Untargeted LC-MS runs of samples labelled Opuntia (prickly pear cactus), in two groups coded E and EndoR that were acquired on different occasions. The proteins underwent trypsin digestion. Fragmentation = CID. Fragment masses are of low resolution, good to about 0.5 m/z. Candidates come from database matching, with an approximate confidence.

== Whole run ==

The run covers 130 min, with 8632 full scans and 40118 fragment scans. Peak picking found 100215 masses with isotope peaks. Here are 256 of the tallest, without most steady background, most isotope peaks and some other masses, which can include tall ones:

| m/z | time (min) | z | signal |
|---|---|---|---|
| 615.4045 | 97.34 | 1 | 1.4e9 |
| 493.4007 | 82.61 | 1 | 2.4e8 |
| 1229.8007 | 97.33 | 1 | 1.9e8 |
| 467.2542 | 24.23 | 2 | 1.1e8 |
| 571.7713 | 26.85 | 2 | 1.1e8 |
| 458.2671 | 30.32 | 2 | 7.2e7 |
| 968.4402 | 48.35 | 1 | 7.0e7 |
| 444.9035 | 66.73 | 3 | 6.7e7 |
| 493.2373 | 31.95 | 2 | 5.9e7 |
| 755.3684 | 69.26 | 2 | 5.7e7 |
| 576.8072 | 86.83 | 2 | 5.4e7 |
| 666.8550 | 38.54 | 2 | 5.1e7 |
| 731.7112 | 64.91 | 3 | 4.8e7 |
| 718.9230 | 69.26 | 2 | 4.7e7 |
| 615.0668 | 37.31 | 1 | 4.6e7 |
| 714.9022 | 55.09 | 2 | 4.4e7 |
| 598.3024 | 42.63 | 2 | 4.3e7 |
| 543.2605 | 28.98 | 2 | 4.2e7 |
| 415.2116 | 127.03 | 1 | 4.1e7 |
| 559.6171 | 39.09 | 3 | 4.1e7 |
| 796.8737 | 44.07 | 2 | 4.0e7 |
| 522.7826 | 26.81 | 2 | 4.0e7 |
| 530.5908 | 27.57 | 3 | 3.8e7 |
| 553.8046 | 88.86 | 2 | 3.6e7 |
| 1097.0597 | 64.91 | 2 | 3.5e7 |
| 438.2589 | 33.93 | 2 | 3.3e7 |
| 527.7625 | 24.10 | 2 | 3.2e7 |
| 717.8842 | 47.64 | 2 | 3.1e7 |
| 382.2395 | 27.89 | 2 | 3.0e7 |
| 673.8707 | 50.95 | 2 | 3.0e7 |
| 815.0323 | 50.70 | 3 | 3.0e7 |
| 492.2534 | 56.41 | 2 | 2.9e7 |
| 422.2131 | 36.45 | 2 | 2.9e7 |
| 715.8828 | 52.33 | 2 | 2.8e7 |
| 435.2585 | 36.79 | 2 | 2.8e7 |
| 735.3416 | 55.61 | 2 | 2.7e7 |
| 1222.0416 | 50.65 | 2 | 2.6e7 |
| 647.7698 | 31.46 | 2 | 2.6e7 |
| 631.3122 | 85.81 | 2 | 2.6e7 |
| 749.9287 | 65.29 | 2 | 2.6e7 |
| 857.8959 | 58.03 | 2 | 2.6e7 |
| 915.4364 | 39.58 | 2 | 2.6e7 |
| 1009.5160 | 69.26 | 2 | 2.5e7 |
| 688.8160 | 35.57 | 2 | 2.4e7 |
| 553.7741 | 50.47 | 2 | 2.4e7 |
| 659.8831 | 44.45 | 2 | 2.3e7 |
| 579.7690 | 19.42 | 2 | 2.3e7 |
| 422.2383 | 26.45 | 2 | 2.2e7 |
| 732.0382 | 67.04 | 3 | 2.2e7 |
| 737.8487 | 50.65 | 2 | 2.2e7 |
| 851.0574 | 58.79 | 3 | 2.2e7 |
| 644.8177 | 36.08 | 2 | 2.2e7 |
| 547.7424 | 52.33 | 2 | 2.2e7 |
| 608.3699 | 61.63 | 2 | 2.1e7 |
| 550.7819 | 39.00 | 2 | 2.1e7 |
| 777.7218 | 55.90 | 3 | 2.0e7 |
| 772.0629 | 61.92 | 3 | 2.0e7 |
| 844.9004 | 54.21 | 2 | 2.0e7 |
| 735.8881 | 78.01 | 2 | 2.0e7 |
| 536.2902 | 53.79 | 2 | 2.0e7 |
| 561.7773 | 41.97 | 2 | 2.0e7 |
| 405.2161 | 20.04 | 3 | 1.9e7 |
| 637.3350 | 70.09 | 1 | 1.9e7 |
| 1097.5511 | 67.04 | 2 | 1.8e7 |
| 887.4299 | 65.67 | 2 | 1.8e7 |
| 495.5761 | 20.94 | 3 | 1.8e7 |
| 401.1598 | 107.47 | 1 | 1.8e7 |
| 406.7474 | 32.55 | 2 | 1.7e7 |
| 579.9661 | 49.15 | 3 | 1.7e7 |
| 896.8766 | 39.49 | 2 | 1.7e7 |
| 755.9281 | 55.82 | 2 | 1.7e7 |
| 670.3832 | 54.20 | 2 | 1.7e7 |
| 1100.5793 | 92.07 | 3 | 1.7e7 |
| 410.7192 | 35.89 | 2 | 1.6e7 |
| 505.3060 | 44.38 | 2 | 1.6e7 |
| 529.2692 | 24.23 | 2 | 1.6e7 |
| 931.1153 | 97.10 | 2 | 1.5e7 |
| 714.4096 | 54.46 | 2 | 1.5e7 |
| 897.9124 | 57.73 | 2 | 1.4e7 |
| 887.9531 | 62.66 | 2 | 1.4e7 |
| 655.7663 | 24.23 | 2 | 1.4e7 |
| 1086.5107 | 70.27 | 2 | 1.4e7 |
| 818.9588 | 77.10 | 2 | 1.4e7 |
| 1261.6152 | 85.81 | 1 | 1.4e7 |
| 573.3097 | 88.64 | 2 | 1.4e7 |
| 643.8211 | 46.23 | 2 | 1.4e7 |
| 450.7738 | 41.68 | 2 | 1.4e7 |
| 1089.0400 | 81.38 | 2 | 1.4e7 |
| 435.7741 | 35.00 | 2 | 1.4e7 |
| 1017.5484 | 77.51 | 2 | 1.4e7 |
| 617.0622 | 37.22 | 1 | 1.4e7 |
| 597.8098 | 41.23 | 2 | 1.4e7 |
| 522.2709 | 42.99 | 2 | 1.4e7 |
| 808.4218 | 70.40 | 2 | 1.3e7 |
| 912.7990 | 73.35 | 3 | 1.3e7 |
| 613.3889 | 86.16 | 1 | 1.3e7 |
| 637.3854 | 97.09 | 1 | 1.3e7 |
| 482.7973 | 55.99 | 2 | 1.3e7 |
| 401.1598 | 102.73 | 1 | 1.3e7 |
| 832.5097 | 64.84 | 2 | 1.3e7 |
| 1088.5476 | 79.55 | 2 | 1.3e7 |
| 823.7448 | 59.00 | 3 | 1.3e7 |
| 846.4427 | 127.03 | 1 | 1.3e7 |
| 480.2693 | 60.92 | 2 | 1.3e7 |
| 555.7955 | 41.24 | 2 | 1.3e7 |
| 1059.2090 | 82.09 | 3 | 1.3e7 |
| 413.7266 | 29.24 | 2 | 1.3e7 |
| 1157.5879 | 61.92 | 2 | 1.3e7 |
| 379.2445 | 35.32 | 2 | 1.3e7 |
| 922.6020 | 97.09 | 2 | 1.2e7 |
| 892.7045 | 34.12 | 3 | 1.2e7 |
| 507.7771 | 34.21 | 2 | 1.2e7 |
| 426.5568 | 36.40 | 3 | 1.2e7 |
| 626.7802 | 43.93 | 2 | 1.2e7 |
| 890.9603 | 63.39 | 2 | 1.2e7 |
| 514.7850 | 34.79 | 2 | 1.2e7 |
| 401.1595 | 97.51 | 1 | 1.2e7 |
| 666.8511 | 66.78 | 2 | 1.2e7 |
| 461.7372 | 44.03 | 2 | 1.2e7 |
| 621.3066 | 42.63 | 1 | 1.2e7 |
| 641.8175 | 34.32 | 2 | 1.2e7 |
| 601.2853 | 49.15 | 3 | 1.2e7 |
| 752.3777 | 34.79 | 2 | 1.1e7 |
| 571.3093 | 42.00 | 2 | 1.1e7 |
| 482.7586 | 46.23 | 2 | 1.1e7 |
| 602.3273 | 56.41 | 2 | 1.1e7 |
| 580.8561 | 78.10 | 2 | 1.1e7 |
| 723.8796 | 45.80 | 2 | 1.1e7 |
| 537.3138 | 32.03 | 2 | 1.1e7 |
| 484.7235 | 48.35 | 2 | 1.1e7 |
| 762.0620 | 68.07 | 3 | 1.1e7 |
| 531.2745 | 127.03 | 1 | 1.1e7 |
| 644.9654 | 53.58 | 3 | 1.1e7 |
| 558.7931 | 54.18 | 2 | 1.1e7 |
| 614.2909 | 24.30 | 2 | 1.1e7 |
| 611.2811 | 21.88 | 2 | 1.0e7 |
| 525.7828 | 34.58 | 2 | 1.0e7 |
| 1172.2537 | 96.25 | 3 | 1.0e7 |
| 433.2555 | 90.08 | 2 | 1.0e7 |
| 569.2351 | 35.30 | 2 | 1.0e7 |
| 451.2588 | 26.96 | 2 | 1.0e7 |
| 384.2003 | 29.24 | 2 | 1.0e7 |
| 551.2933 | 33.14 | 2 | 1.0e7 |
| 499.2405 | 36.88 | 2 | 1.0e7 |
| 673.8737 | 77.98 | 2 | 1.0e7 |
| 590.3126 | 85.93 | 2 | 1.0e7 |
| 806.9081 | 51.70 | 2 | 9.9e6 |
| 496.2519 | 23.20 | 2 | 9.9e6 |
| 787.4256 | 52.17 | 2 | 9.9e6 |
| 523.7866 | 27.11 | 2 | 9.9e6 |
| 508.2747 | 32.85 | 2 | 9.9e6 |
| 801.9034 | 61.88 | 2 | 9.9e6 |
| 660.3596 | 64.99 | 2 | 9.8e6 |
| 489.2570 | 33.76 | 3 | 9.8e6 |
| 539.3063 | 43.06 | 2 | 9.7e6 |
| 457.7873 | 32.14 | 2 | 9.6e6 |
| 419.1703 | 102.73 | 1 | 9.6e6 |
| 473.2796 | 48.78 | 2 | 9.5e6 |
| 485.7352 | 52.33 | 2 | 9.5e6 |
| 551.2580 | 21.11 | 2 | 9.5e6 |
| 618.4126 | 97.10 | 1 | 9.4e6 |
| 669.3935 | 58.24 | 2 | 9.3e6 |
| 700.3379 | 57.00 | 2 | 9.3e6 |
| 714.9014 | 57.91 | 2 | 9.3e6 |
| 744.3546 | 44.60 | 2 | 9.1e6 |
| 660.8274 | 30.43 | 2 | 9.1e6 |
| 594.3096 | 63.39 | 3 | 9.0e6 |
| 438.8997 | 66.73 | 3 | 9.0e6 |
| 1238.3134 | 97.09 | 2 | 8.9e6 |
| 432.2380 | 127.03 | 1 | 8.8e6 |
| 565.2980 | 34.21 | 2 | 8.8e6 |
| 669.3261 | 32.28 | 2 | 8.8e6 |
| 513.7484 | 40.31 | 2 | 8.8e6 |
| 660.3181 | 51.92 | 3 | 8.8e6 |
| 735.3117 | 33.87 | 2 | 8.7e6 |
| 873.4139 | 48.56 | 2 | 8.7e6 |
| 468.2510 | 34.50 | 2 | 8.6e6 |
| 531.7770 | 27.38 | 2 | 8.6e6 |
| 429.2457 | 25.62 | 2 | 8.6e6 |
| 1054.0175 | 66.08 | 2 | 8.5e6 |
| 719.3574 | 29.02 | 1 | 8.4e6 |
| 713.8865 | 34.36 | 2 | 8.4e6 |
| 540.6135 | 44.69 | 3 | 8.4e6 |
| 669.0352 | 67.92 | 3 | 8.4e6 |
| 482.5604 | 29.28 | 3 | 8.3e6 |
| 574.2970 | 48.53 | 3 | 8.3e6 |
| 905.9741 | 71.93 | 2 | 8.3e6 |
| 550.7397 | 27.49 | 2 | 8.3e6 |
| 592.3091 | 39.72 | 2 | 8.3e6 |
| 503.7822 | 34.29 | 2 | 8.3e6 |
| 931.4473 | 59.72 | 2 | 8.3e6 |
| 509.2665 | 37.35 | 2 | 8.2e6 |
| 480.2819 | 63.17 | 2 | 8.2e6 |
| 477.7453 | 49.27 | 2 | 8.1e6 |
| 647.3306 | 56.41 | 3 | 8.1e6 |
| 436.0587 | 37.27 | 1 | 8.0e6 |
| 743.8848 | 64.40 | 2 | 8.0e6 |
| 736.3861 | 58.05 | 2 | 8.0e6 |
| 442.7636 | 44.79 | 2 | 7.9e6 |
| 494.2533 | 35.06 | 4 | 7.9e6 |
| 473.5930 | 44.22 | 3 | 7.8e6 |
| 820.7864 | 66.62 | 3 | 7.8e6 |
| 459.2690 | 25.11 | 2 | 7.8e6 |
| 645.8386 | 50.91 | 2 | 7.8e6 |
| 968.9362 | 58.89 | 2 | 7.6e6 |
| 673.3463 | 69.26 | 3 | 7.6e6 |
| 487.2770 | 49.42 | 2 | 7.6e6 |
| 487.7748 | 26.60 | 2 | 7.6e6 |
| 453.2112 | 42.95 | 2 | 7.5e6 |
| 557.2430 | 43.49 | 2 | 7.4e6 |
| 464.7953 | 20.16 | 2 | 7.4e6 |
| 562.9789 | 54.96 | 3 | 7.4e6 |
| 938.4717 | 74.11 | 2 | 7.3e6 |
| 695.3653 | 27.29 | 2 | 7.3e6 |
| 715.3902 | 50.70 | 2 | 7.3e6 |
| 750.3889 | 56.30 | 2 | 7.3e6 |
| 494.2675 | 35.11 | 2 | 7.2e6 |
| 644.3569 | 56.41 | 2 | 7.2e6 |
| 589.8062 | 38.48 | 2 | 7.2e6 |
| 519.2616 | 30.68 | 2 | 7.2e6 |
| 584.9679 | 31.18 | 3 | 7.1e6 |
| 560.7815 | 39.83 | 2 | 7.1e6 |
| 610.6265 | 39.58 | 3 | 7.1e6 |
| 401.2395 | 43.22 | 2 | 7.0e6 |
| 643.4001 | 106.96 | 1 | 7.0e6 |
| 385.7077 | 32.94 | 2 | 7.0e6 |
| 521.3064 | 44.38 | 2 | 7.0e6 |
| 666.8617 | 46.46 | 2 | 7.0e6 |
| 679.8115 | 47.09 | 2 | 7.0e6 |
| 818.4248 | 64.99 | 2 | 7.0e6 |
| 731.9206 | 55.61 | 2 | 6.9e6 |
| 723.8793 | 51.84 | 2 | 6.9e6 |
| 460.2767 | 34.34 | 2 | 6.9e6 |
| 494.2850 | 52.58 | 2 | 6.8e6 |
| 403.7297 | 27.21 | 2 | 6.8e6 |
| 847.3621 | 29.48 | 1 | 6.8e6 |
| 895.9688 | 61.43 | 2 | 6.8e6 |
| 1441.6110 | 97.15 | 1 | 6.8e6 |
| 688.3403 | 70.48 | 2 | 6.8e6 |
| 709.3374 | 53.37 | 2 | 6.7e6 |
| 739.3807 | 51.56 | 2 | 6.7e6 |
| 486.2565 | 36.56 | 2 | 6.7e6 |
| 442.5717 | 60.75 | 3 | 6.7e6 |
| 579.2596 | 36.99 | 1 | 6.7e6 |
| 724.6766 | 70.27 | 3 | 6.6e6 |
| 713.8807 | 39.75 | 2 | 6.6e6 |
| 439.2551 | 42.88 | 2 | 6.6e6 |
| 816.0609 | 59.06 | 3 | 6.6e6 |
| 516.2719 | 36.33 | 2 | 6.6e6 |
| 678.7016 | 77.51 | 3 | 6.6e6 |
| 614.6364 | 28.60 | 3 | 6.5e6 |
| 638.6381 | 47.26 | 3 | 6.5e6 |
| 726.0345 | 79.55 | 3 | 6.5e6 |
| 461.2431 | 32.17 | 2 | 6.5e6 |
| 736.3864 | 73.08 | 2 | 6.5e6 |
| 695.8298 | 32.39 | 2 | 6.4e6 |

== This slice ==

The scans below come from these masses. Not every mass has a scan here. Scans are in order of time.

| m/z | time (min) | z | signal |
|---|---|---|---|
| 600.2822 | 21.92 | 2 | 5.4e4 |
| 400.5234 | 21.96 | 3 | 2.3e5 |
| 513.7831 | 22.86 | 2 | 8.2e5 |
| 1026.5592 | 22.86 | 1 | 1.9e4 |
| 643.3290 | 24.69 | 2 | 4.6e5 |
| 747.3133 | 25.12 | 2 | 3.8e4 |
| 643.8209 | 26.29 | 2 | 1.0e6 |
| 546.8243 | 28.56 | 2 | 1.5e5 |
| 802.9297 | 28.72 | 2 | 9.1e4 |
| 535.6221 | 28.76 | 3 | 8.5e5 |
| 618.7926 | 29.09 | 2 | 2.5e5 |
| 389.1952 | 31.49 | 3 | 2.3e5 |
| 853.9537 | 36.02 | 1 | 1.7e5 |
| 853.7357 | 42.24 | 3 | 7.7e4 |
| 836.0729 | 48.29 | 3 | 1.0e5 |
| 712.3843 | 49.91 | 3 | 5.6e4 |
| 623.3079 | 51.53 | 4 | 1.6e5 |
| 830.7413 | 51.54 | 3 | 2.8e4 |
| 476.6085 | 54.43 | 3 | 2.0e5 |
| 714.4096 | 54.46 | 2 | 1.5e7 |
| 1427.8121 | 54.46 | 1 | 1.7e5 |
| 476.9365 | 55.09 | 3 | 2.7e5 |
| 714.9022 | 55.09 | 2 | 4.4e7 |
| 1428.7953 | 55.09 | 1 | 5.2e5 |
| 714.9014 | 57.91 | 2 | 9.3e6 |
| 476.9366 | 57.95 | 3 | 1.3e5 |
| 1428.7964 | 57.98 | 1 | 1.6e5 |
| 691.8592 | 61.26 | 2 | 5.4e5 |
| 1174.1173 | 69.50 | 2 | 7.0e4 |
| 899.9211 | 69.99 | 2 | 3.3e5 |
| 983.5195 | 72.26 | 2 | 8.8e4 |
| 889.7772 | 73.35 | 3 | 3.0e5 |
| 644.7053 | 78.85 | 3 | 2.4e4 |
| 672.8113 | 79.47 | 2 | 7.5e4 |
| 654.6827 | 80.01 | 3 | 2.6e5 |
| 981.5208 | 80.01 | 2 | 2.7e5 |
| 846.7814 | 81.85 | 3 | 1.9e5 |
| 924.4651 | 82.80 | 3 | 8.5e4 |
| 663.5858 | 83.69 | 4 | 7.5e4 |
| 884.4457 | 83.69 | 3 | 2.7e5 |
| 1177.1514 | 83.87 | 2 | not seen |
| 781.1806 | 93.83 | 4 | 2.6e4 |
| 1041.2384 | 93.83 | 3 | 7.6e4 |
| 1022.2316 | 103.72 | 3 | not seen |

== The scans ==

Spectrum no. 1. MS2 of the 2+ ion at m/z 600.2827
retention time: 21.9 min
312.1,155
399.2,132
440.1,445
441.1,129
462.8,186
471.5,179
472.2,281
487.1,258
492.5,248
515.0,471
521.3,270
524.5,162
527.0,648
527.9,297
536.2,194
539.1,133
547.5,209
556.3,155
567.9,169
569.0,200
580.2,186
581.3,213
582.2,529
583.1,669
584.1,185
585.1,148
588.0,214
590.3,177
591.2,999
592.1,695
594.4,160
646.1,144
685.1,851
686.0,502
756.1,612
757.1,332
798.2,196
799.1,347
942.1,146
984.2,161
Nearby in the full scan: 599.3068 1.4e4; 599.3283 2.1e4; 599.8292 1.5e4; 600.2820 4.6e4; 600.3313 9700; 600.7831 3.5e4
Matched peaks:
- 312.1: y2 +HR
- 440.1: y4 +GA
- 527.0: y5 +S
- 685.1: y7 +SA
- 756.1: y8 +A
- 471.5: y9^2 +W
- 536.2: y10^2 +E
- 515.0: b5
- 799.1: b9-H2O
- 487.1: a5
- 591.2: precursor-H2O^2
- 441.1: y4 13C
- 527.9: y5 13C
- 686.0: y7 13C
- 757.1: y8 13C
Rank 1: GAEWASASGAHR
Confidence: confident, 99%

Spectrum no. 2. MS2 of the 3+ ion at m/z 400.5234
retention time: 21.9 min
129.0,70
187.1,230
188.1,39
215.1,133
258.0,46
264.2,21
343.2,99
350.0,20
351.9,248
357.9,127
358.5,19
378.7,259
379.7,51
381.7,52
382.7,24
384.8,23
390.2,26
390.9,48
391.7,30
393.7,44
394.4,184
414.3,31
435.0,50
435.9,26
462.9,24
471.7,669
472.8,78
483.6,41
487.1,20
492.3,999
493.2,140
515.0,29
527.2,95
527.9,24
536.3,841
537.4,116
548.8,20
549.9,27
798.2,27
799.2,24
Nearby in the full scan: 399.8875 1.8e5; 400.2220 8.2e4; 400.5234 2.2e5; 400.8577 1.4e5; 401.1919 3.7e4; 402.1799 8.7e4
Same neutral mass as scan 1, in a different charge state and at about the same time. Shared peaks include scan 1's y5, y9^2 and y10^2.
Matched peaks:
- 527.2: y5
- 264.2: y5^2
- 343.2: y7^2 +SA
- 378.7: y8^2 +A
- 471.7: y9^2 +W
- 536.3: y10^2 +E
- 357.9: y10^3
- 129.0: b2 +GA
- 258.0: b3 +E
- 394.4: precursor-H2O^3
Rank 1: GAEWASASGAHR
Confidence: confident, 99%

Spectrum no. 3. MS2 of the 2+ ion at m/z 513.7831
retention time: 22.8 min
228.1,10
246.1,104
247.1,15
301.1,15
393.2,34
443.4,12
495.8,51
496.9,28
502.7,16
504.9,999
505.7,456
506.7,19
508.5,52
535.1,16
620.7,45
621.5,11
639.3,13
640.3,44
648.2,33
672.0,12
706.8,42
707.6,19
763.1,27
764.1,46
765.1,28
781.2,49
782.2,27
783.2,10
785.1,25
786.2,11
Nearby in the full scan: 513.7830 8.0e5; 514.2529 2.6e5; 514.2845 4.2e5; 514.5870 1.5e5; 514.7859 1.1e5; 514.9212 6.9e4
Matched peaks:
- 246.1: y2 +VK
- 785.1: y7
- 393.2: y7^2
- 781.2: b7
- 764.1: b7-NH3
- 504.9: precursor-H2O^2
- 765.1: b7-NH3 13C
- 782.2: b7 13C
- 786.2: y7 13C
Rank 1: QIHLSSDVK
Confidence: probable, 95%

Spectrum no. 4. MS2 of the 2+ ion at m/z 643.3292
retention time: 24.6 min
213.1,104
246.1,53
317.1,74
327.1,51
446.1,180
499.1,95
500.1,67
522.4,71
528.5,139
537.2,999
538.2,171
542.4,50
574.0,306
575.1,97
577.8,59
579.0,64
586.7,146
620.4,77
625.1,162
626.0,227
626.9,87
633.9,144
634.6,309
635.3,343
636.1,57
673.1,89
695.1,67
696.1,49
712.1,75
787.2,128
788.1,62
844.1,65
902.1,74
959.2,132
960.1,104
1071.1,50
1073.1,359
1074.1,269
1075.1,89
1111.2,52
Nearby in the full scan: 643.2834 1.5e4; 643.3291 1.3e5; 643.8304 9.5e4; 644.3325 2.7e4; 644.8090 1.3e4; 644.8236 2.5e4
Matched peaks:
- 246.1: y2 +AR
- 317.1: y3 +A
- 446.1: y4 +E
- 574.0: y5 +Q
- 673.1: y6 +V
- 787.2: y7 +N
- 902.1: y8 +D
- 959.2: y9 +G
- 1073.1: y10 +N
- 537.2: y10^2
- 586.7: y11^2 +V
- 213.1: b2 +IV
- 327.1: b3 +N
- 499.1: b5 +GD
- 712.1: b7 +NV
- 1111.2: b11
- 577.8: y11-H2O^2
- 695.1: b7-NH3
- 634.6: precursor-H2O^2
- 635.3: precursor-NH3^2
- 575.1: y5 13C
- 788.1: y7 13C
- 960.1: y9 13C
- 1074.1: y10 13C
Rank 1: IVNGDNVQEAAR
Confidence: confident, 99%

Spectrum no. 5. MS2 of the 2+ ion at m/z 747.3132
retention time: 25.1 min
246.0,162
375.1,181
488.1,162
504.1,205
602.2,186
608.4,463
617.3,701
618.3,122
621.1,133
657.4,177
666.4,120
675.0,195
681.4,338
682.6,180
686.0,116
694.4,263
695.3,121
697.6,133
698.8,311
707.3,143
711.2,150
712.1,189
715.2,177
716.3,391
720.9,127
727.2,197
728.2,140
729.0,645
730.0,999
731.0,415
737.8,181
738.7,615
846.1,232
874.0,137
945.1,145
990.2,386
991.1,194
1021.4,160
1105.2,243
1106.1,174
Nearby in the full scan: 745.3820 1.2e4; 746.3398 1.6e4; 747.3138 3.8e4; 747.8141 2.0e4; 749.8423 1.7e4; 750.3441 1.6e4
Matched peaks:
- 246.0: y2 +AR
- 375.1: y3 +E
- 488.1: y4 +L
- 602.2: y5 +N
- 846.1: y7 +DE
- 990.2: y9 +GS
- 1105.2: y10 +D
- 617.3: y11^2 +Q
- 681.4: y12^2 +E
- 504.1: b4
- 874.0: b8-H2O
- 991.1: y9 13C
- 1106.1: y10 13C
Rank 1: MEQDGSDENLEAR
Confidence: confident, 99%

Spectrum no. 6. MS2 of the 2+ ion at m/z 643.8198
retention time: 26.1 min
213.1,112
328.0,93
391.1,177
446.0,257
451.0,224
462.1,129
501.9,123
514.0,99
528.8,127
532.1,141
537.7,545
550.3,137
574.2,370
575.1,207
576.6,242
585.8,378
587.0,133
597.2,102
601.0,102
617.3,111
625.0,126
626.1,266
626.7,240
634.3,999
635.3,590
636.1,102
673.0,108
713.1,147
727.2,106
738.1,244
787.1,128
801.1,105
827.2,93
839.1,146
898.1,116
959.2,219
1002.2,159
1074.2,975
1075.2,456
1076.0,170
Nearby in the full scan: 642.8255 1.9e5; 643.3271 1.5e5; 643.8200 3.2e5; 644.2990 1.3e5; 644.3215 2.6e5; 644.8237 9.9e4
Relative to scan 4, this peptide measures about 0.98 Da heavier. Shared peaks include that scan's b2, y4, y5, y6, y7, y9 and y10^2.
Matched peaks:
- 446.0: y4
- 574.2: y5 +Q
- 673.0: y6 +V
- 787.1: y7 +N
- 959.2: y9 +GD
- 1074.2: y10 +N(+0.98)
- 537.7: y10^2
- 213.1: b2 +IV
- 328.0: b3 +N(+0.98)
- 713.1: b7
- 597.2: b6-NH3
- 1075.2: y10 13C
Rank 1: IVN(+0.98)GDNVQEAAR
Confidence: confident, 99%

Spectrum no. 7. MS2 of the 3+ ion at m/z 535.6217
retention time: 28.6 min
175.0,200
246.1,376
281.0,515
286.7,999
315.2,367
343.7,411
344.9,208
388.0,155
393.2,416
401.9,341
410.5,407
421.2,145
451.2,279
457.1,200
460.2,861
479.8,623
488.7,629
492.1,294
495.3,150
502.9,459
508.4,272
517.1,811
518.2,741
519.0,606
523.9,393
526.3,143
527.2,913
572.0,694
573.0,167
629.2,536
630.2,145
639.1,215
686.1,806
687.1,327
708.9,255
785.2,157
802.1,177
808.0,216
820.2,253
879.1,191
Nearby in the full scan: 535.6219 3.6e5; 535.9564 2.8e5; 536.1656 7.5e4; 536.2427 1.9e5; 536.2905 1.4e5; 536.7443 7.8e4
Matched peaks:
- 175.0: y1 +R
- 246.1: y2 +A
- 388.0: y4 +AA
- 572.0: y6 +PS
- 286.7: y6^2
- 629.2: y7 +G
- 315.2: y7^2
- 686.1: y8 +G
- 343.7: y8^2
- 785.2: y9 +V
- 393.2: y9^2
- 820.2: b7
- 410.5: b7^2
- 460.2: b8^2 +V
- 488.7: b9^2 +G
- 517.1: b10^2 +G
- 802.1: b7-H2O
- 451.2: b8-H2O^2
- 457.1: y10^2 or y5-H2O
- 573.0: y6 13C
- 630.2: y7 13C
- 687.1: y8 13C
Rank 1: ELIHQAQVGGPSAAAR
Confidence: confident, 99%

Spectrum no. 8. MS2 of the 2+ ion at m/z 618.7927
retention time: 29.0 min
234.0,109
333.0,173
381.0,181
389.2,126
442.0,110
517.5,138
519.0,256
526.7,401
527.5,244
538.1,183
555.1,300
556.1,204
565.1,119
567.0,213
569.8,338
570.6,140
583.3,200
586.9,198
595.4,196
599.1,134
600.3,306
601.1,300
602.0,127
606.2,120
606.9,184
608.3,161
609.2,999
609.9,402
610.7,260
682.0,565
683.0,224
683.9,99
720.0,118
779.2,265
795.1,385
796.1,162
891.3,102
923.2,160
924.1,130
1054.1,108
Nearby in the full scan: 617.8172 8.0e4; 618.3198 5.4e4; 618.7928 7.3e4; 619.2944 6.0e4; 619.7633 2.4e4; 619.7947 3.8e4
Matched peaks:
- 234.0: y2 +SK
- 381.0: y3 +M(+15.99)
- 567.0: y5 +DA
- 682.0: y6 +D
- 795.1: y7 +L
- 923.2: y8 +Q
- 526.7: y9^2 +E
- 583.3: y10^2 +L
- 442.0: b4
- 555.1: b5 +L
- 389.2: y7-H2O^2
- 538.1: b5-NH3
- 609.9: precursor-H2O^2
- 683.0: y6 13C
- 796.1: y7 13C
Rank 1: ALEQLDDAM(+15.99)SK
Confidence: confident, 99%

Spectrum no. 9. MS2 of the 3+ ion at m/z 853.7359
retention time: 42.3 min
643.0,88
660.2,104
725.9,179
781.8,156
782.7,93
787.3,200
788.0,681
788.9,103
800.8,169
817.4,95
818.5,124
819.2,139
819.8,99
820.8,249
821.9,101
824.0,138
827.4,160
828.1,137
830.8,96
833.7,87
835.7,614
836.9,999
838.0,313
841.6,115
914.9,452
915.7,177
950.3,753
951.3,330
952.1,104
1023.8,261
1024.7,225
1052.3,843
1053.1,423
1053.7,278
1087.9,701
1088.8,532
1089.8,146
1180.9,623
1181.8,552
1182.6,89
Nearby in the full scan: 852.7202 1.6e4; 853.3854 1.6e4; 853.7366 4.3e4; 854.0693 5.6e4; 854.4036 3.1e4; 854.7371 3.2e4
Matched peaks:
- 800.8: y13^2
- 914.9: y15^2 +NN
- 950.3: y16^2 +A
- 1052.3: y18^2 +GF
- 1087.9: y19^2 +A
- 725.9: y19^3
- 1180.9: y21^2 +GE
- 788.0: y21^3
- 660.2: b7
- 827.4: b9-H2O
- 817.4: a9
Rank 1: VVGEAGFANNDEC(+57.02)TTQVDHQIVR
Confidence: probable, 90%

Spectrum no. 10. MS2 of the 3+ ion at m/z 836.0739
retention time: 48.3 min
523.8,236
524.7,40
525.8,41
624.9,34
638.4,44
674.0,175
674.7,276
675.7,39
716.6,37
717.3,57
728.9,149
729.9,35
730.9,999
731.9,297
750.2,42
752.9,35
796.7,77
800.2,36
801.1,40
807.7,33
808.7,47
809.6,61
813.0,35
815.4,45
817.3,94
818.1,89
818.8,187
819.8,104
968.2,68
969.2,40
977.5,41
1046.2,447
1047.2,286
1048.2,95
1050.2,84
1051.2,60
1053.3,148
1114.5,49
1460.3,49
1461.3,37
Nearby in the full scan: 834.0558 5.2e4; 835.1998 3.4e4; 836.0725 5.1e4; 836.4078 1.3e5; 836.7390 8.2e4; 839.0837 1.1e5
Matched peaks:
- 1046.2: y10
- 523.8: y10^2
- 728.9: y14^2
- 1050.2: b9
- 525.8: b9^2
- 638.4: b11^2 +PE
- 674.7: b12^2 +A
- 1460.3: b13 +L
- 807.7: b15^2 +PG
- 730.9: b13^2 or y20^3
- 1047.2: y10 13C
- 1051.2: b9 13C
- 1461.3: b13 13C
Rank 1: SVEMHHESLPEALPGDNVGFNVK
Confidence: possible, 55%

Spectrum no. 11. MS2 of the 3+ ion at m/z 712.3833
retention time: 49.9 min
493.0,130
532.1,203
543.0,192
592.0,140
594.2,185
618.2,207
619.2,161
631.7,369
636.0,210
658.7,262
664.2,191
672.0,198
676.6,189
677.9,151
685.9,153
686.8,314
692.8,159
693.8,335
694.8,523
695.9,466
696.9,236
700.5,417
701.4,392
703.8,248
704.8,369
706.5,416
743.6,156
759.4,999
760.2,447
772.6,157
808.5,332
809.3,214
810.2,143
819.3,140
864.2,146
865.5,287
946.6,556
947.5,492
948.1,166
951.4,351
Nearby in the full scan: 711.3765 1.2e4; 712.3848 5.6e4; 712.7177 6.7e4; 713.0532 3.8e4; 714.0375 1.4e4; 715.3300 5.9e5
Matched peaks:
- 819.3: y8
- 594.2: y12^2
- 759.4: y15^2 +SSR
- 865.5: y17^2 +LV
- 631.7: y18^3 +Y
- 618.2: b5
- 772.6: b14^2
- 706.5: precursor-H2O^3
Rank 1: LEYLVSSRPTAVNLSDAATK
Confidence: probable, 90%

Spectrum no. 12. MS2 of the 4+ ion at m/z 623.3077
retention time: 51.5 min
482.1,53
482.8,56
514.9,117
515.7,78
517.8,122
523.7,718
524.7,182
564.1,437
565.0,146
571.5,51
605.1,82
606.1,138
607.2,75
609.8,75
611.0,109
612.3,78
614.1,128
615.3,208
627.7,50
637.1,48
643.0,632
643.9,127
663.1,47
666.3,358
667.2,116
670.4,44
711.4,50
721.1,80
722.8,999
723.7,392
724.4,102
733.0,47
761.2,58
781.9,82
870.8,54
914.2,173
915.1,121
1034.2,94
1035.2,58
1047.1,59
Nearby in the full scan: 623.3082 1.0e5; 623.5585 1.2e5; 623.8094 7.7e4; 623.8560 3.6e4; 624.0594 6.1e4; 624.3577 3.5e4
Matched peaks:
- 564.1: y5
- 663.1: y6 +V
- 523.7: y10^2
- 721.1: b6
- 1034.2: b9 +EAL
- 517.8: b9^2
- 666.3: b12^2 +PEA
- 722.8: b13^2 +L
- 914.2: b17^2
- 643.0: b18^3 +V
- 781.9: b22^3
- 565.0: y5 13C
- 1035.2: b9 13C
Rank 1: SVEMHHEALPEALPGDNVGFNVK
Confidence: probable, 90%

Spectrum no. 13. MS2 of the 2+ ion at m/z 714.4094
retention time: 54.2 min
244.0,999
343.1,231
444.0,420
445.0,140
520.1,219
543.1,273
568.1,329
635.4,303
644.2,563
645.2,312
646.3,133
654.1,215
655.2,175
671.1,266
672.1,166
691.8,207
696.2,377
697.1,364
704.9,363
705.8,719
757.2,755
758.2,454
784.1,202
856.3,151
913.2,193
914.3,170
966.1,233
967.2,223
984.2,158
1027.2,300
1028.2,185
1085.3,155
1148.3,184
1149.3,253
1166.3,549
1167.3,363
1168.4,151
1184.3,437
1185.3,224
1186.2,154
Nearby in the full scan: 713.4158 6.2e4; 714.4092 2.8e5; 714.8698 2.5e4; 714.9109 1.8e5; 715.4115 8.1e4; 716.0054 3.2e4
Matched peaks:
- 343.1: y3 +VPK
- 444.0: y4 +T
- 543.1: y5 +V
- 644.2: y6 +T
- 757.2: y7 +L
- 856.3: y8 +V
- 913.2: y9 +G
- 1027.2: y10 +N
- 635.4: y12^2 +LE
- 671.1: b7
- 784.1: b8 +L
- 984.2: b10 +TV
- 1085.3: b11 +T
- 1184.3: b12 +V
- 654.1: b7-NH3
- 244.0: y2 or a3
- 445.0: y4 13C
- 645.2: y6 13C
- 758.2: y7 13C
- 1028.2: y10 13C
- 1185.3: b12 13C
Rank 1: ASLENGVLTVTVPK
Confidence: confident, 99%

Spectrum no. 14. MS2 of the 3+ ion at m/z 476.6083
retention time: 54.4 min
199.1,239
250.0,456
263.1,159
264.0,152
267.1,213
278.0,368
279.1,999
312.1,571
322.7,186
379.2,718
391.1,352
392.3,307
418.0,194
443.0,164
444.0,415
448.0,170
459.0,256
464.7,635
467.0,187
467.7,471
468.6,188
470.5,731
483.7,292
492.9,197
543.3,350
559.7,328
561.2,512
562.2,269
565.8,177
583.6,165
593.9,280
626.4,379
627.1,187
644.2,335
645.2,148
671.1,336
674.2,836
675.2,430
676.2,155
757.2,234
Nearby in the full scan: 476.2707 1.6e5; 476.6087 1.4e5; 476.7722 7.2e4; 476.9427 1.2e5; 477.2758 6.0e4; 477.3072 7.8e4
Same neutral mass as scan 13, in a different charge state and at about the same time. Recurring here: that scan's b7, y4, y6 and y7.
Matched peaks:
- 444.0: y4
- 644.2: y6 +TV
- 322.7: y6^2
- 757.2: y7 +L
- 379.2: y7^2
- 671.1: b7
- 443.0: b9^2 +LT
- 492.9: b10^2 +V
- 483.7: b10-H2O^2
- 583.6: b12-H2O^2
- 543.3: b11^2 or y5
- 470.5: precursor-H2O^3
- 645.2: y6 13C
Rank 1: ASLENGVLTVTVPK
Confidence: probable, 90%

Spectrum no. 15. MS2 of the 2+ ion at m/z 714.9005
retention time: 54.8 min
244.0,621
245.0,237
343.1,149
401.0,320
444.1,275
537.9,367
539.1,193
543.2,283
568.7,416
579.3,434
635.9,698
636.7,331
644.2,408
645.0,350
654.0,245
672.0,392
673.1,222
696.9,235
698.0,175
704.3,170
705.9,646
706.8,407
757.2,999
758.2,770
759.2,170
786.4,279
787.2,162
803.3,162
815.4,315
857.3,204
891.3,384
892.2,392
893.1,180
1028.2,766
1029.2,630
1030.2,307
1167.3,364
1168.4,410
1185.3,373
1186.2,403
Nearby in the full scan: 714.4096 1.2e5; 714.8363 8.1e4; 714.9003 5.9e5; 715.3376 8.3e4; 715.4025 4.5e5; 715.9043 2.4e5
Against scan 13, this peptide measures about 0.98 Da heavier. The peaks in common include scan 13's y3, y4, y5, y6, y7 and y12^2.
Matched peaks:
- 343.1: y3 +VPK
- 444.1: y4 +T
- 543.2: y5 +V
- 644.2: y6 +T
- 757.2: y7 +L
- 1028.2: y10 +N(+0.98)GV
- 579.3: y11^2 +E
- 635.9: y12^2 +L
- 401.0: b4
- 672.0: b7 +N(+0.98)GV
- 1185.3: b12
- 654.0: b7-H2O
- 1168.4: b12-NH3
- 244.0: y2 or a3
- 705.9: precursor-H2O^2
- 673.1: b7 13C
- 1029.2: y10 13C
Rank 1: ASLEN(+0.98)GVLTVTVPK
Confidence: probable, 85%

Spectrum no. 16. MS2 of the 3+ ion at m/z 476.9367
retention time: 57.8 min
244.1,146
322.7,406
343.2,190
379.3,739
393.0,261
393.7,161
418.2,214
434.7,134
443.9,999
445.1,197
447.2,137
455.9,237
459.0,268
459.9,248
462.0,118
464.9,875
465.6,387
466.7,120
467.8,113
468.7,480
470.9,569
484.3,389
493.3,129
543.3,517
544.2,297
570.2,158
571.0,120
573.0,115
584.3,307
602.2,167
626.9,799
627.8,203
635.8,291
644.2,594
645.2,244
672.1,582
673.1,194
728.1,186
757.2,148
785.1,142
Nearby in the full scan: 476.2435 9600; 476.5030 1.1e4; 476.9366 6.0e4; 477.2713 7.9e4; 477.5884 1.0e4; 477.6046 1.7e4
Same neutral mass as scan 15, in a different charge state, but 3 min later. Shared peaks include scan 15's b7, y3, y4, y5, y6, y7 and y12^2.
Matched peaks:
- 343.2: y3 +VPK
- 443.9: y4 +T
- 543.3: y5 +V
- 644.2: y6 +T
- 322.7: y6^2
- 757.2: y7 +L
- 379.3: y7^2
- 635.8: y12^2
- 573.0: b6
- 672.1: b7 +V
- 785.1: b8 +L
- 393.0: b8^2
- 493.3: b10^2 +TV
- 434.7: b9-H2O^2
- 484.3: b10-H2O^2
- 584.3: b12-H2O^2
- 244.1: y2 or a3
- 470.9: precursor-H2O^3
- 445.1: y4 13C
- 645.2: y6 13C
- 673.1: b7 13C
Rank 1: ASLEN(+0.98)GVLTVTVPK
Confidence: probable, 90%

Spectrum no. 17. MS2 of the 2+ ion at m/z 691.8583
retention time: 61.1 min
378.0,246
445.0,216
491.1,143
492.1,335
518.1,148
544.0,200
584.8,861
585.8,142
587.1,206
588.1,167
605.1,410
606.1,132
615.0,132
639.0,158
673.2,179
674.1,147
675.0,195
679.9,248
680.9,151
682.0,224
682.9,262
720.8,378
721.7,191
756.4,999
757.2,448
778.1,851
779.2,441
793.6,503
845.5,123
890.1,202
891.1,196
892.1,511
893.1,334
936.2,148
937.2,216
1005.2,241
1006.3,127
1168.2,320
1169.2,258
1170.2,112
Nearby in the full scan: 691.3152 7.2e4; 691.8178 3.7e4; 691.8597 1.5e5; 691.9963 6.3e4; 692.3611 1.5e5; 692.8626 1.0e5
Matched peaks:
- 518.1: y4
- 778.1: y6 +PY
- 892.1: y7 +N
- 1005.2: y8 +L
- 1168.2: y9 +Y
- 584.8: y9^2
- 378.0: b3 +TLY
- 491.1: b4 +L
- 605.1: b5 +N
- 936.2: b8 +PYA
- 587.1: b5-H2O
- 682.9: precursor-H2O^2
- 606.1: b5 13C
- 779.2: y6 13C
- 893.1: y7 13C
- 1006.3: y8 13C
- 1169.2: y9 13C
Rank 1: TLYLNPYAWNK
Confidence: confident, 99%

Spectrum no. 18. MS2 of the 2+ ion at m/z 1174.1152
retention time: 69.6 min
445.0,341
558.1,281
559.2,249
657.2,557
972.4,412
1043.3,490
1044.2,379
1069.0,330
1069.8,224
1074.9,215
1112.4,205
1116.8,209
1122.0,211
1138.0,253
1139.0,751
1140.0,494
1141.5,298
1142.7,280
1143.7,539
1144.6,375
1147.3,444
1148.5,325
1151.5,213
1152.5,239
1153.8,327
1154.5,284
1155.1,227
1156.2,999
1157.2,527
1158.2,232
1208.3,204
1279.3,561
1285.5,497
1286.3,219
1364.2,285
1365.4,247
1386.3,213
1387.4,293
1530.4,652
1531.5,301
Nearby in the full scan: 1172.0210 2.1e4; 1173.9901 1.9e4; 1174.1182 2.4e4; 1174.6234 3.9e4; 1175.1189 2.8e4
Matched peaks:
- 445.0: y5
- 558.1: y6 +I
- 657.2: y7 +V
- 972.4: y10 +DTV
- 1043.3: y11 +A
- 1285.5: y13 +IE
- 1154.5: y12-H2O
- 1044.2: y11 13C
Rank 1: VSSVSLEDGSTIEADTVVIGIGAK
Confidence: probable, 85%

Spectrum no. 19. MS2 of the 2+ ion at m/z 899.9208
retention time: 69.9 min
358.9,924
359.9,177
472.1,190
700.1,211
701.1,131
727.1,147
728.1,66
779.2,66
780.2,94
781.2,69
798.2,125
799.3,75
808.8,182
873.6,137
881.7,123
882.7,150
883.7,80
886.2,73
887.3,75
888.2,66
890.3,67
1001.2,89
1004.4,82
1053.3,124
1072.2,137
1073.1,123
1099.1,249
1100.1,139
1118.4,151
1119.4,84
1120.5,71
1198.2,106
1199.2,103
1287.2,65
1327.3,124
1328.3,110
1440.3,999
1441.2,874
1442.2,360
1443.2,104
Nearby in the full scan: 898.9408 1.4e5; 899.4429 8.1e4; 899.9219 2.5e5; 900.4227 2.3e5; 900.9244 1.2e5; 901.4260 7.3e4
Matched peaks:
- 358.9: y3 +PEN
- 472.1: y4 +I
- 700.1: y6 +VE
- 886.2: y8 +GE
- 1001.2: y9 +D
- 1072.2: y10 +A
- 727.1: b6
- 798.2: b7 +A
- 1099.1: b10 +DGE
- 1198.2: b11 +V
- 1327.3: b12 +E
- 1440.3: b13 +I
- 780.2: b7-H2O
- 359.9: y3 13C
- 728.1: b6 13C
- 799.3: b7 13C
- 1100.1: b10 13C
- 1328.3: b12 13C
- 1441.2: b13 13C
Rank 1: DLQQEIADGEVEIPEN
Confidence: confident, 99%

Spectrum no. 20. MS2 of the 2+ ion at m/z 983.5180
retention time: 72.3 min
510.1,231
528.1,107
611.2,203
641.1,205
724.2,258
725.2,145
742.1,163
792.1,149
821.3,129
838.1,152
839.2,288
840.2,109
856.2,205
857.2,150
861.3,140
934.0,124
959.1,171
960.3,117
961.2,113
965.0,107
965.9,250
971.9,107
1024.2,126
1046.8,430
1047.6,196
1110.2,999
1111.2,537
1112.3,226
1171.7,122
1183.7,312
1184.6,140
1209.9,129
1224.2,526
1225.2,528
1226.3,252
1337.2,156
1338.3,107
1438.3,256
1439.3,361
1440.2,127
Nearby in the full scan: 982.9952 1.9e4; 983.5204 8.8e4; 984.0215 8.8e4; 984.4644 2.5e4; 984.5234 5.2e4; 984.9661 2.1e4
Matched peaks:
- 641.1: y5
- 1110.2: y10
- 1224.2: y11 +N
- 1337.2: y12 +L
- 528.1: b5
- 742.1: b7 +TL
- 856.2: b8 +N
- 611.2: b6-H2O
- 724.2: b7-H2O
- 838.1: b8-H2O
- 839.2: b8-NH3
- 510.1: y4 or b5-H2O
- 1438.3: y13 or b14-H2O
- 725.2: b7-H2O 13C
- 840.2: b8-NH3 13C
- 1111.2: y10 13C
- 1338.3: y12 13C
Rank 1: LTEAITLNPTSAIMYATR
Confidence: probable, 90%

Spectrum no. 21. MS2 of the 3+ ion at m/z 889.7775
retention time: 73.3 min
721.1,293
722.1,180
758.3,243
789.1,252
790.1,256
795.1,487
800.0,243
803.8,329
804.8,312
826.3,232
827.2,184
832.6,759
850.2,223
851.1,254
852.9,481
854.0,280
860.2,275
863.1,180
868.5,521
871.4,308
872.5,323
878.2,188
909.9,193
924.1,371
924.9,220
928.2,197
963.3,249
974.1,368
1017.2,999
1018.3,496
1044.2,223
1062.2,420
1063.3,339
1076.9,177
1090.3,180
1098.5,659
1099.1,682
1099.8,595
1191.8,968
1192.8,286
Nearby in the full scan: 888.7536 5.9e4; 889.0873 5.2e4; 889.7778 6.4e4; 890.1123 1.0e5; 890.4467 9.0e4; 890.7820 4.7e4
Matched peaks:
- 963.3: y9
- 800.0: y15^2
- 924.1: y17^2 +M(+15.99)T
- 1017.2: y18^2 +W
- 1098.5: y19^2 +Y
- 1191.8: y20^2 +W
- 832.6: y21^3 +L
- 803.8: b13^2
- 852.9: b14^2 +V
- 909.9: b15^2 +N
- 974.1: b16^2 +Q
Rank 1: TALWYWM(+15.99)TNVHSVVNQGFGATIR
Confidence: probable, 90%

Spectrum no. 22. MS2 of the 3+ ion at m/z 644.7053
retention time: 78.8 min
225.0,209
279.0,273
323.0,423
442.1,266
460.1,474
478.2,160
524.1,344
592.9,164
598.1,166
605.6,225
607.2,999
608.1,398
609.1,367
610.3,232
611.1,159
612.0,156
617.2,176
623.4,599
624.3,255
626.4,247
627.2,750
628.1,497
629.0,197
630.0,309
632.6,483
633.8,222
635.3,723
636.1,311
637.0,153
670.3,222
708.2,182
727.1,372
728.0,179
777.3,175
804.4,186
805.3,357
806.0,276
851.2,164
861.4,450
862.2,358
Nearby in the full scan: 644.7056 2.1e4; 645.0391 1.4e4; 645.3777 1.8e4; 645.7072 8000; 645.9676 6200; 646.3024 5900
Matched peaks:
- 598.1: y10^2
- 670.3: y12^2 +GS
- 727.1: y13^2 +I
- 805.3: y15^2 +GV
- 861.4: y16^2 +L
- 607.2: y17^3 +P
Rank 1: LPLGVIGSPLEM(+15.99)ILQHAK
Confidence: probable, 90%

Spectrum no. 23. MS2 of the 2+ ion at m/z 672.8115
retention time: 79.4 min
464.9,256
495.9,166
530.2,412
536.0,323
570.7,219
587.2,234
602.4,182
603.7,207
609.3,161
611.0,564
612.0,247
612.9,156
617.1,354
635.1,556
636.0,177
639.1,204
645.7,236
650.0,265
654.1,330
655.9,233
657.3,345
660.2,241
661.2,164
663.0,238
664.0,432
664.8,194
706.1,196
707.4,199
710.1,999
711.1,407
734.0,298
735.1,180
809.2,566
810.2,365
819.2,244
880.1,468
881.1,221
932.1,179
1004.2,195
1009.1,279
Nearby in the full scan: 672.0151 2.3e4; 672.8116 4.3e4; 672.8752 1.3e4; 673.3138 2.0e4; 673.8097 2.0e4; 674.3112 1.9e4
Matched peaks:
- 495.9: y4
- 611.0: y5 +D
- 710.1: y6 +V
- 809.2: y7 +V
- 880.1: y8 +A
- 1009.1: y9 +E
- 464.9: b4
- 536.0: b5 +A
- 635.1: b6 +V
- 734.0: b7 +V
- 617.1: b6-H2O
- 612.0: y5 13C
- 636.0: b6 13C
- 711.1: y6 13C
- 735.1: b7 13C
- 810.2: y7 13C
- 881.1: y8 13C
Rank 1: N(+0.98)GYEAVVDMFAK
Confidence: probable, 95%

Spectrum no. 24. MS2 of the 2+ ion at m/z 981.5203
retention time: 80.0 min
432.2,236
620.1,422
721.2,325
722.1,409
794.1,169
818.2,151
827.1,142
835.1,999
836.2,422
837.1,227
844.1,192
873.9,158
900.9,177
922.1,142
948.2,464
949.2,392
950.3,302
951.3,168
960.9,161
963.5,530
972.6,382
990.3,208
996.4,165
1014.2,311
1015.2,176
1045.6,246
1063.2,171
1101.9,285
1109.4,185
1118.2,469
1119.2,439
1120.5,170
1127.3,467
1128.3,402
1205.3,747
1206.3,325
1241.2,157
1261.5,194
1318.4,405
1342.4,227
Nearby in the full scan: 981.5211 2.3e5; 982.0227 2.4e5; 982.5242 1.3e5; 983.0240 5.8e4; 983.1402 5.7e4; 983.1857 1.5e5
Matched peaks:
- 432.2: y4
- 620.1: y6 +GM
- 721.2: y7 +T
- 835.1: y8 +N
- 948.2: y9 +L
- 1118.2: y11 +GL
- 1205.3: y12 +S
- 1318.4: y13 +I
- 873.9: y17^2
- 844.1: b8
- 1014.2: b10 +GL
- 1127.3: b11 +L
- 1241.2: b12 +N
- 1342.4: b13 +T
- 818.2: y8-NH3
- 827.1: b8-NH3
- 996.4: b10-H2O
- 1109.4: b11-H2O
- 972.6: precursor-H2O^2
- 836.2: y8 13C
- 1015.2: b10 13C
- 1128.3: b11 13C
- 1206.3: y12 13C
Rank 1: SQSVEIISGLLNTGMSVAR
Confidence: confident, 99%

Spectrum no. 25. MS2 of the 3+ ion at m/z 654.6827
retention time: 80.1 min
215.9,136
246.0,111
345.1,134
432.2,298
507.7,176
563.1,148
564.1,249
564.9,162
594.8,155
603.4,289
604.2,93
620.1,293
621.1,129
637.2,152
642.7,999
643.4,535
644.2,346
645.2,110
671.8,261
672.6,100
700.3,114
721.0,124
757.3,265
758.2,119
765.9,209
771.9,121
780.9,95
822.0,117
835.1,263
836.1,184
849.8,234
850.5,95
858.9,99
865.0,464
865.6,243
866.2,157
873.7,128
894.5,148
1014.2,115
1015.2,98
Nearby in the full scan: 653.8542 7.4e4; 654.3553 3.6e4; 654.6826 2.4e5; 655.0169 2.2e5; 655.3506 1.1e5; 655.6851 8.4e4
The same neutral mass as scan 24, at another charge and at about the same time. Shared peaks include scan 24's y4, y6, y8 and y17^2.
Matched peaks:
- 246.0: y2 +AR
- 345.1: y3 +V
- 432.2: y4 +S
- 563.1: y5 +M
- 620.1: y6 +G
- 835.1: y8 +NT
- 603.4: y12^2
- 780.9: y15^2 +EII
- 873.7: y17^2 +SV
- 215.9: b2 +SQ
- 757.3: b7
- 507.7: b10^2 +SGL
- 564.1: b11^2 +L
- 671.8: b13^2 +NT
- 700.3: b14^2 +G
- 765.9: b15^2 +M
- 858.9: b17^2 +SV
- 894.5: b18^2 +A
- 771.9: y15-H2O^2
- 865.0: y17-H2O^2
- 849.8: b17-H2O^2
- 621.1: y6 13C
- 758.2: b7 13C
Rank 1: SQSVEIISGLLNTGMSVAR
Confidence: confident, 99%

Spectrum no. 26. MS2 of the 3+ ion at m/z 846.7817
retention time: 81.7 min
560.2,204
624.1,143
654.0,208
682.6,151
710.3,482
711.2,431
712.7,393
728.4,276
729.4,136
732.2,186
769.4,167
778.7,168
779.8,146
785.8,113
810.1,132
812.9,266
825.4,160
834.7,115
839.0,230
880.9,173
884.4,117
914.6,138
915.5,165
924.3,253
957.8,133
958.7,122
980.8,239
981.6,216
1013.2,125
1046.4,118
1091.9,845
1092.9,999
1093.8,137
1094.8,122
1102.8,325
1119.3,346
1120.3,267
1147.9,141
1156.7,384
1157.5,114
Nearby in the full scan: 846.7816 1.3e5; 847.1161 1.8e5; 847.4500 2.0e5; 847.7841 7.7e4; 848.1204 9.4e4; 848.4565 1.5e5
Matched peaks:
- 624.1: y5
- 1119.3: y10
- 1091.9: y19^2
- 1156.7: y20^2 +E
- 654.0: b11^2
- 710.3: b12^2 +L
- 914.6: b16^2
- 1120.3: y10 13C
Rank 1: LLEPQDC(+57.02)VTHILPVIVSFSQDK
Confidence: probable, 90%

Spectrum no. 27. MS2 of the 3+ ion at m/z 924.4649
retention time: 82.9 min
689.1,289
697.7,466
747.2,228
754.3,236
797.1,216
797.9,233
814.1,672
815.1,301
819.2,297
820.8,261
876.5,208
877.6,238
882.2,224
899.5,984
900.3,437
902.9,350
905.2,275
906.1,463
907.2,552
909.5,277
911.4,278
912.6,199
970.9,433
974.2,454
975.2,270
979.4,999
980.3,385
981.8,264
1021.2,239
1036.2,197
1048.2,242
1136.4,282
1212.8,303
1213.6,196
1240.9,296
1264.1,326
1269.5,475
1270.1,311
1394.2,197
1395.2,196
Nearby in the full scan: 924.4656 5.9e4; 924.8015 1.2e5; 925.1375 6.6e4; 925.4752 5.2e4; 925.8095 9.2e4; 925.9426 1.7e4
Matched peaks:
- 1048.2: y9
- 1264.1: y11 +SE
- 689.1: y12^2 +I
- 899.5: y16^2
- 979.4: y17^2 +C(+57.02)
- 1036.2: y18^2 +I
- 814.1: b8
- 974.2: b9 +C(+57.02)
- 697.7: b13^2
- 754.3: b14^2 +I
- 797.9: b15^2 +S
- 1212.8: b22^2
- 1269.5: b23^2 +I
- 797.1: b8-NH3
- 815.1: b8 13C
- 975.2: b9 13C
Rank 1: VAGDNIMIC(+57.02)PPLIISENETDELISK
Confidence: probable, 90%

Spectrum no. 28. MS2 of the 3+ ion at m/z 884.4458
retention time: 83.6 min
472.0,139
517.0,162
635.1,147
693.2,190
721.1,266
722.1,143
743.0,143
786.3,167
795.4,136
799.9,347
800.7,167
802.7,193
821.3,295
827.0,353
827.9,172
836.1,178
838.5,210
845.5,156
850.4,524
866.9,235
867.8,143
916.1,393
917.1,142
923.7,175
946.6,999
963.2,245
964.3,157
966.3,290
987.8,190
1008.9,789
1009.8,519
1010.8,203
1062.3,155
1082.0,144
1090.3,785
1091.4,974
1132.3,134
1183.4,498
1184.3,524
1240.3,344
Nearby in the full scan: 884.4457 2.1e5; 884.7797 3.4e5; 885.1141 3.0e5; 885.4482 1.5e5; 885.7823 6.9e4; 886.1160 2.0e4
Compared with scan 21, the neutral mass is about 16.00 Da lighter. Recurring here: that scan's y9 and y15^2. Moved by the same mass, divided by the ion's charge: scan 21's b13^2 to 795.4, b16^2 to 966.3, y17^2 to 916.1, y18^2 to 1008.9, y19^2 to 1090.3.
Matched peaks:
- 517.0: y5
- 721.1: y7 +GF
- 963.2: y9 +NQ
- 1062.3: y10 +V
- 743.0: y14^2
- 799.9: y15^2 +N
- 850.4: y16^2 +T
- 916.1: y17^2 +M
- 1008.9: y18^2 +W
- 1090.3: y19^2 +Y
- 1183.4: y20^2 +W
- 1240.3: y21^2 +L
- 827.0: y21^3
- 472.0: b4
- 635.1: b5 +Y
- 821.3: b6 +W
- 795.4: b13^2
- 966.3: b16^2 +VNQ
- 1132.3: b20^2
- 786.3: b13-H2O^2
- 693.2: y13^2 or b11-H2O^2
- 722.1: y7 13C
- 964.3: y9 13C
Rank 1: TALWYWMTNVHSVVNQGFGATIR
Confidence: confident, 99%

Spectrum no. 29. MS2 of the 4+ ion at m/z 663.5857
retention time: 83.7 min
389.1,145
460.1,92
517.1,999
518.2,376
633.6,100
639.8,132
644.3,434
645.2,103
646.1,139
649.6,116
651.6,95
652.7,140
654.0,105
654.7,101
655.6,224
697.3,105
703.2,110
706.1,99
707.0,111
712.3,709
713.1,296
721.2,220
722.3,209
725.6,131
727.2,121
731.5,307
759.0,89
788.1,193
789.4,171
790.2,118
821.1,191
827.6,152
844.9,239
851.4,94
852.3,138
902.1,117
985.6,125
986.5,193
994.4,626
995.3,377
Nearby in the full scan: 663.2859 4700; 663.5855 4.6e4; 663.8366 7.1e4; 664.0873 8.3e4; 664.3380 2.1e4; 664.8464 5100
Matched peaks:
- 389.1: y3 +TIR
- 460.1: y4 +A
- 517.1: y5 +G
- 721.2: y7 +GF
- 844.9: b14^2
- 902.1: b15^2 +N
- 994.4: b17^2 +QG
- 646.1: y6-H2O
- 703.2: y7-H2O
- 518.2: y5 13C
Rank 1: TALWYWMTNVHSVVNQGFGATIR
Confidence: confident, 99%

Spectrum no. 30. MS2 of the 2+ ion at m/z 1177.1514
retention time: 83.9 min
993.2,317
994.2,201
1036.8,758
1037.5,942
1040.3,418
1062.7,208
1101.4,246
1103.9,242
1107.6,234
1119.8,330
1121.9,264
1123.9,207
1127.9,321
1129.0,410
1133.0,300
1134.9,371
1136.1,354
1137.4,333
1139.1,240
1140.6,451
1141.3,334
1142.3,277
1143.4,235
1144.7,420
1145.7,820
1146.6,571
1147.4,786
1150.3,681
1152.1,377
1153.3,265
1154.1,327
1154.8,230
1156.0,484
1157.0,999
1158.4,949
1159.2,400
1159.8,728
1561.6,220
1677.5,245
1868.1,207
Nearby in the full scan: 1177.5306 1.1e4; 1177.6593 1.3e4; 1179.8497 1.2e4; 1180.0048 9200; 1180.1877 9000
Matched peaks: no assignments
Rank 1: unknown

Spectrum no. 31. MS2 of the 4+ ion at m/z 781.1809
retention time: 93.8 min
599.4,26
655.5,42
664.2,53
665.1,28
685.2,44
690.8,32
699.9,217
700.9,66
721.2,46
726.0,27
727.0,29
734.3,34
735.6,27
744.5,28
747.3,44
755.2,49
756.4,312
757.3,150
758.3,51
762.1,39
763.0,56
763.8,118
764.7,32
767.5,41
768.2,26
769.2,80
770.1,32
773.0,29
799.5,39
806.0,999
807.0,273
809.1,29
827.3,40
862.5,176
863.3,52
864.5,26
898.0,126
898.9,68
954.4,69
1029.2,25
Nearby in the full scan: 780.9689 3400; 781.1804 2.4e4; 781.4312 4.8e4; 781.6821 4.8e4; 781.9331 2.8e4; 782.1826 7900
Matched peaks:
- 806.0: y16^2
- 862.5: y17^2 +L
- 898.0: y18^2 +A
- 699.9: b14^2
- 756.4: b15^2 +L
Rank 1: IVDLATLTGAC(+57.02)VIALGPSIAGVFTPHDTLAK
Confidence: probable, 90%

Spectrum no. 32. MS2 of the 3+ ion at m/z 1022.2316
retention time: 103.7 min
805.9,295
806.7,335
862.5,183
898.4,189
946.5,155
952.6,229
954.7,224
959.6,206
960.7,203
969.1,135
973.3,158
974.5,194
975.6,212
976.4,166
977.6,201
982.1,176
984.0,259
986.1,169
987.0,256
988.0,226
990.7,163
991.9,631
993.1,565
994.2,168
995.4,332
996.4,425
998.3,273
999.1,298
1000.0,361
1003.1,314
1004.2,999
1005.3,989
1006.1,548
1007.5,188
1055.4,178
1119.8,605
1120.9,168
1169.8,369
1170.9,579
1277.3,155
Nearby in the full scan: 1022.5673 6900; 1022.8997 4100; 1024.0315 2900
Compared with scan 31, this peptide measures about 57.02 Da lighter. Shared peaks include scan 31's y16^2, y17^2 and y18^2.
Matched peaks:
- 805.9: y16^2
- 862.5: y17^2 +L
- 898.4: y18^2 +A
- 954.7: y19^2 +I
- 1004.2: y20^2 +V
- 1119.8: y23^2 +GAC
- 1277.3: y26^2 +TLT
- 969.1: b21^2
Rank 1: IVDLATLTGACVIALGPSIAGVFTPHDTLAK
Confidence: probable, 90%

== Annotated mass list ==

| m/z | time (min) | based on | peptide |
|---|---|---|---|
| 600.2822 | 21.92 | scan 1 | GAEWASASGAHR |
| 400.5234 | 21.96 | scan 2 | GAEWASASGAHR |
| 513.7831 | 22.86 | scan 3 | QIHLSSDVK |
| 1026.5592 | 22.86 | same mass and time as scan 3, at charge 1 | QIHLSSDVK |
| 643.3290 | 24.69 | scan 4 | IVNGDNVQEAAR |
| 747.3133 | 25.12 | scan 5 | MEQDGSDENLEAR |
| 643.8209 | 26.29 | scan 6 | IVN(+0.98)GDNVQEAAR |
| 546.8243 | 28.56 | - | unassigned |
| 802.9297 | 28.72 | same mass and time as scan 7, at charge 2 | ELIHQAQVGGPSAAAR |
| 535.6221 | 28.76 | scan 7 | ELIHQAQVGGPSAAAR |
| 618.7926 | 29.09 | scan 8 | ALEQLDDAM(+15.99)SK |
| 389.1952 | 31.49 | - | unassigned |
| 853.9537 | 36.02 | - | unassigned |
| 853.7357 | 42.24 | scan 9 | VVGEAGFANNDEC(+57.02)TTQVDHQIVR |
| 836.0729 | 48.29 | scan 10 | SVEMHHESLPEALPGDNVGFNVK (uncertain) |
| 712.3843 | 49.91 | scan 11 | LEYLVSSRPTAVNLSDAATK |
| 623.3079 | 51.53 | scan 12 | SVEMHHEALPEALPGDNVGFNVK |
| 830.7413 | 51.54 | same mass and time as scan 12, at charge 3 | SVEMHHEALPEALPGDNVGFNVK |
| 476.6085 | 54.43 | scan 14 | ASLENGVLTVTVPK |
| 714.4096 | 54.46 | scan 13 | ASLENGVLTVTVPK |
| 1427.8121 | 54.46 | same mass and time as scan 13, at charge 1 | ASLENGVLTVTVPK |
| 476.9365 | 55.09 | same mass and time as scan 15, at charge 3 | ASLEN(+0.98)GVLTVTVPK |
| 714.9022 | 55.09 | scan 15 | ASLEN(+0.98)GVLTVTVPK |
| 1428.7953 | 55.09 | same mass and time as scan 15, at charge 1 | ASLEN(+0.98)GVLTVTVPK |
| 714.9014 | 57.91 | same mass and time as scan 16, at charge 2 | ASLEN(+0.98)GVLTVTVPK |
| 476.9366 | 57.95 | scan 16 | ASLEN(+0.98)GVLTVTVPK |
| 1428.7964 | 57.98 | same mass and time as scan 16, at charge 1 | ASLEN(+0.98)GVLTVTVPK |
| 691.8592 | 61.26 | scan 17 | TLYLNPYAWNK |
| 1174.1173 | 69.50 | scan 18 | VSSVSLEDGSTIEADTVVIGIGAK |
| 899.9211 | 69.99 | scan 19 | DLQQEIADGEVEIPEN |
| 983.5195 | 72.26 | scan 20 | LTEAITLNPTSAIMYATR |
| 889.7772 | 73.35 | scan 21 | TALWYWM(+15.99)TNVHSVVNQGFGATIR |
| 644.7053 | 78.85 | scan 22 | LPLGVIGSPLEM(+15.99)ILQHAK |
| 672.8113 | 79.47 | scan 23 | N(+0.98)GYEAVVDMFAK |
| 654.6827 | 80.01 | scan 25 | SQSVEIISGLLNTGMSVAR |
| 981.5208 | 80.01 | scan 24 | SQSVEIISGLLNTGMSVAR |
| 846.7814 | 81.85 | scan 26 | LLEPQDC(+57.02)VTHILPVIVSFSQDK |
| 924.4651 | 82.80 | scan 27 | VAGDNIMIC(+57.02)PPLIISENETDELISK |
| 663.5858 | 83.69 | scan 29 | TALWYWMTNVHSVVNQGFGATIR |
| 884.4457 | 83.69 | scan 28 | TALWYWMTNVHSVVNQGFGATIR |
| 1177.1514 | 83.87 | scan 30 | unassigned |
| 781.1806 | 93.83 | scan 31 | IVDLATLTGAC(+57.02)VIALGPSIAGVFTPHDTLAK |
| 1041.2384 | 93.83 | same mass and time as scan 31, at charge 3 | IVDLATLTGAC(+57.02)VIALGPSIAGVFTPHDTLAK |
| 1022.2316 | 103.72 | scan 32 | IVDLATLTGACVIALGPSIAGVFTPHDTLAK |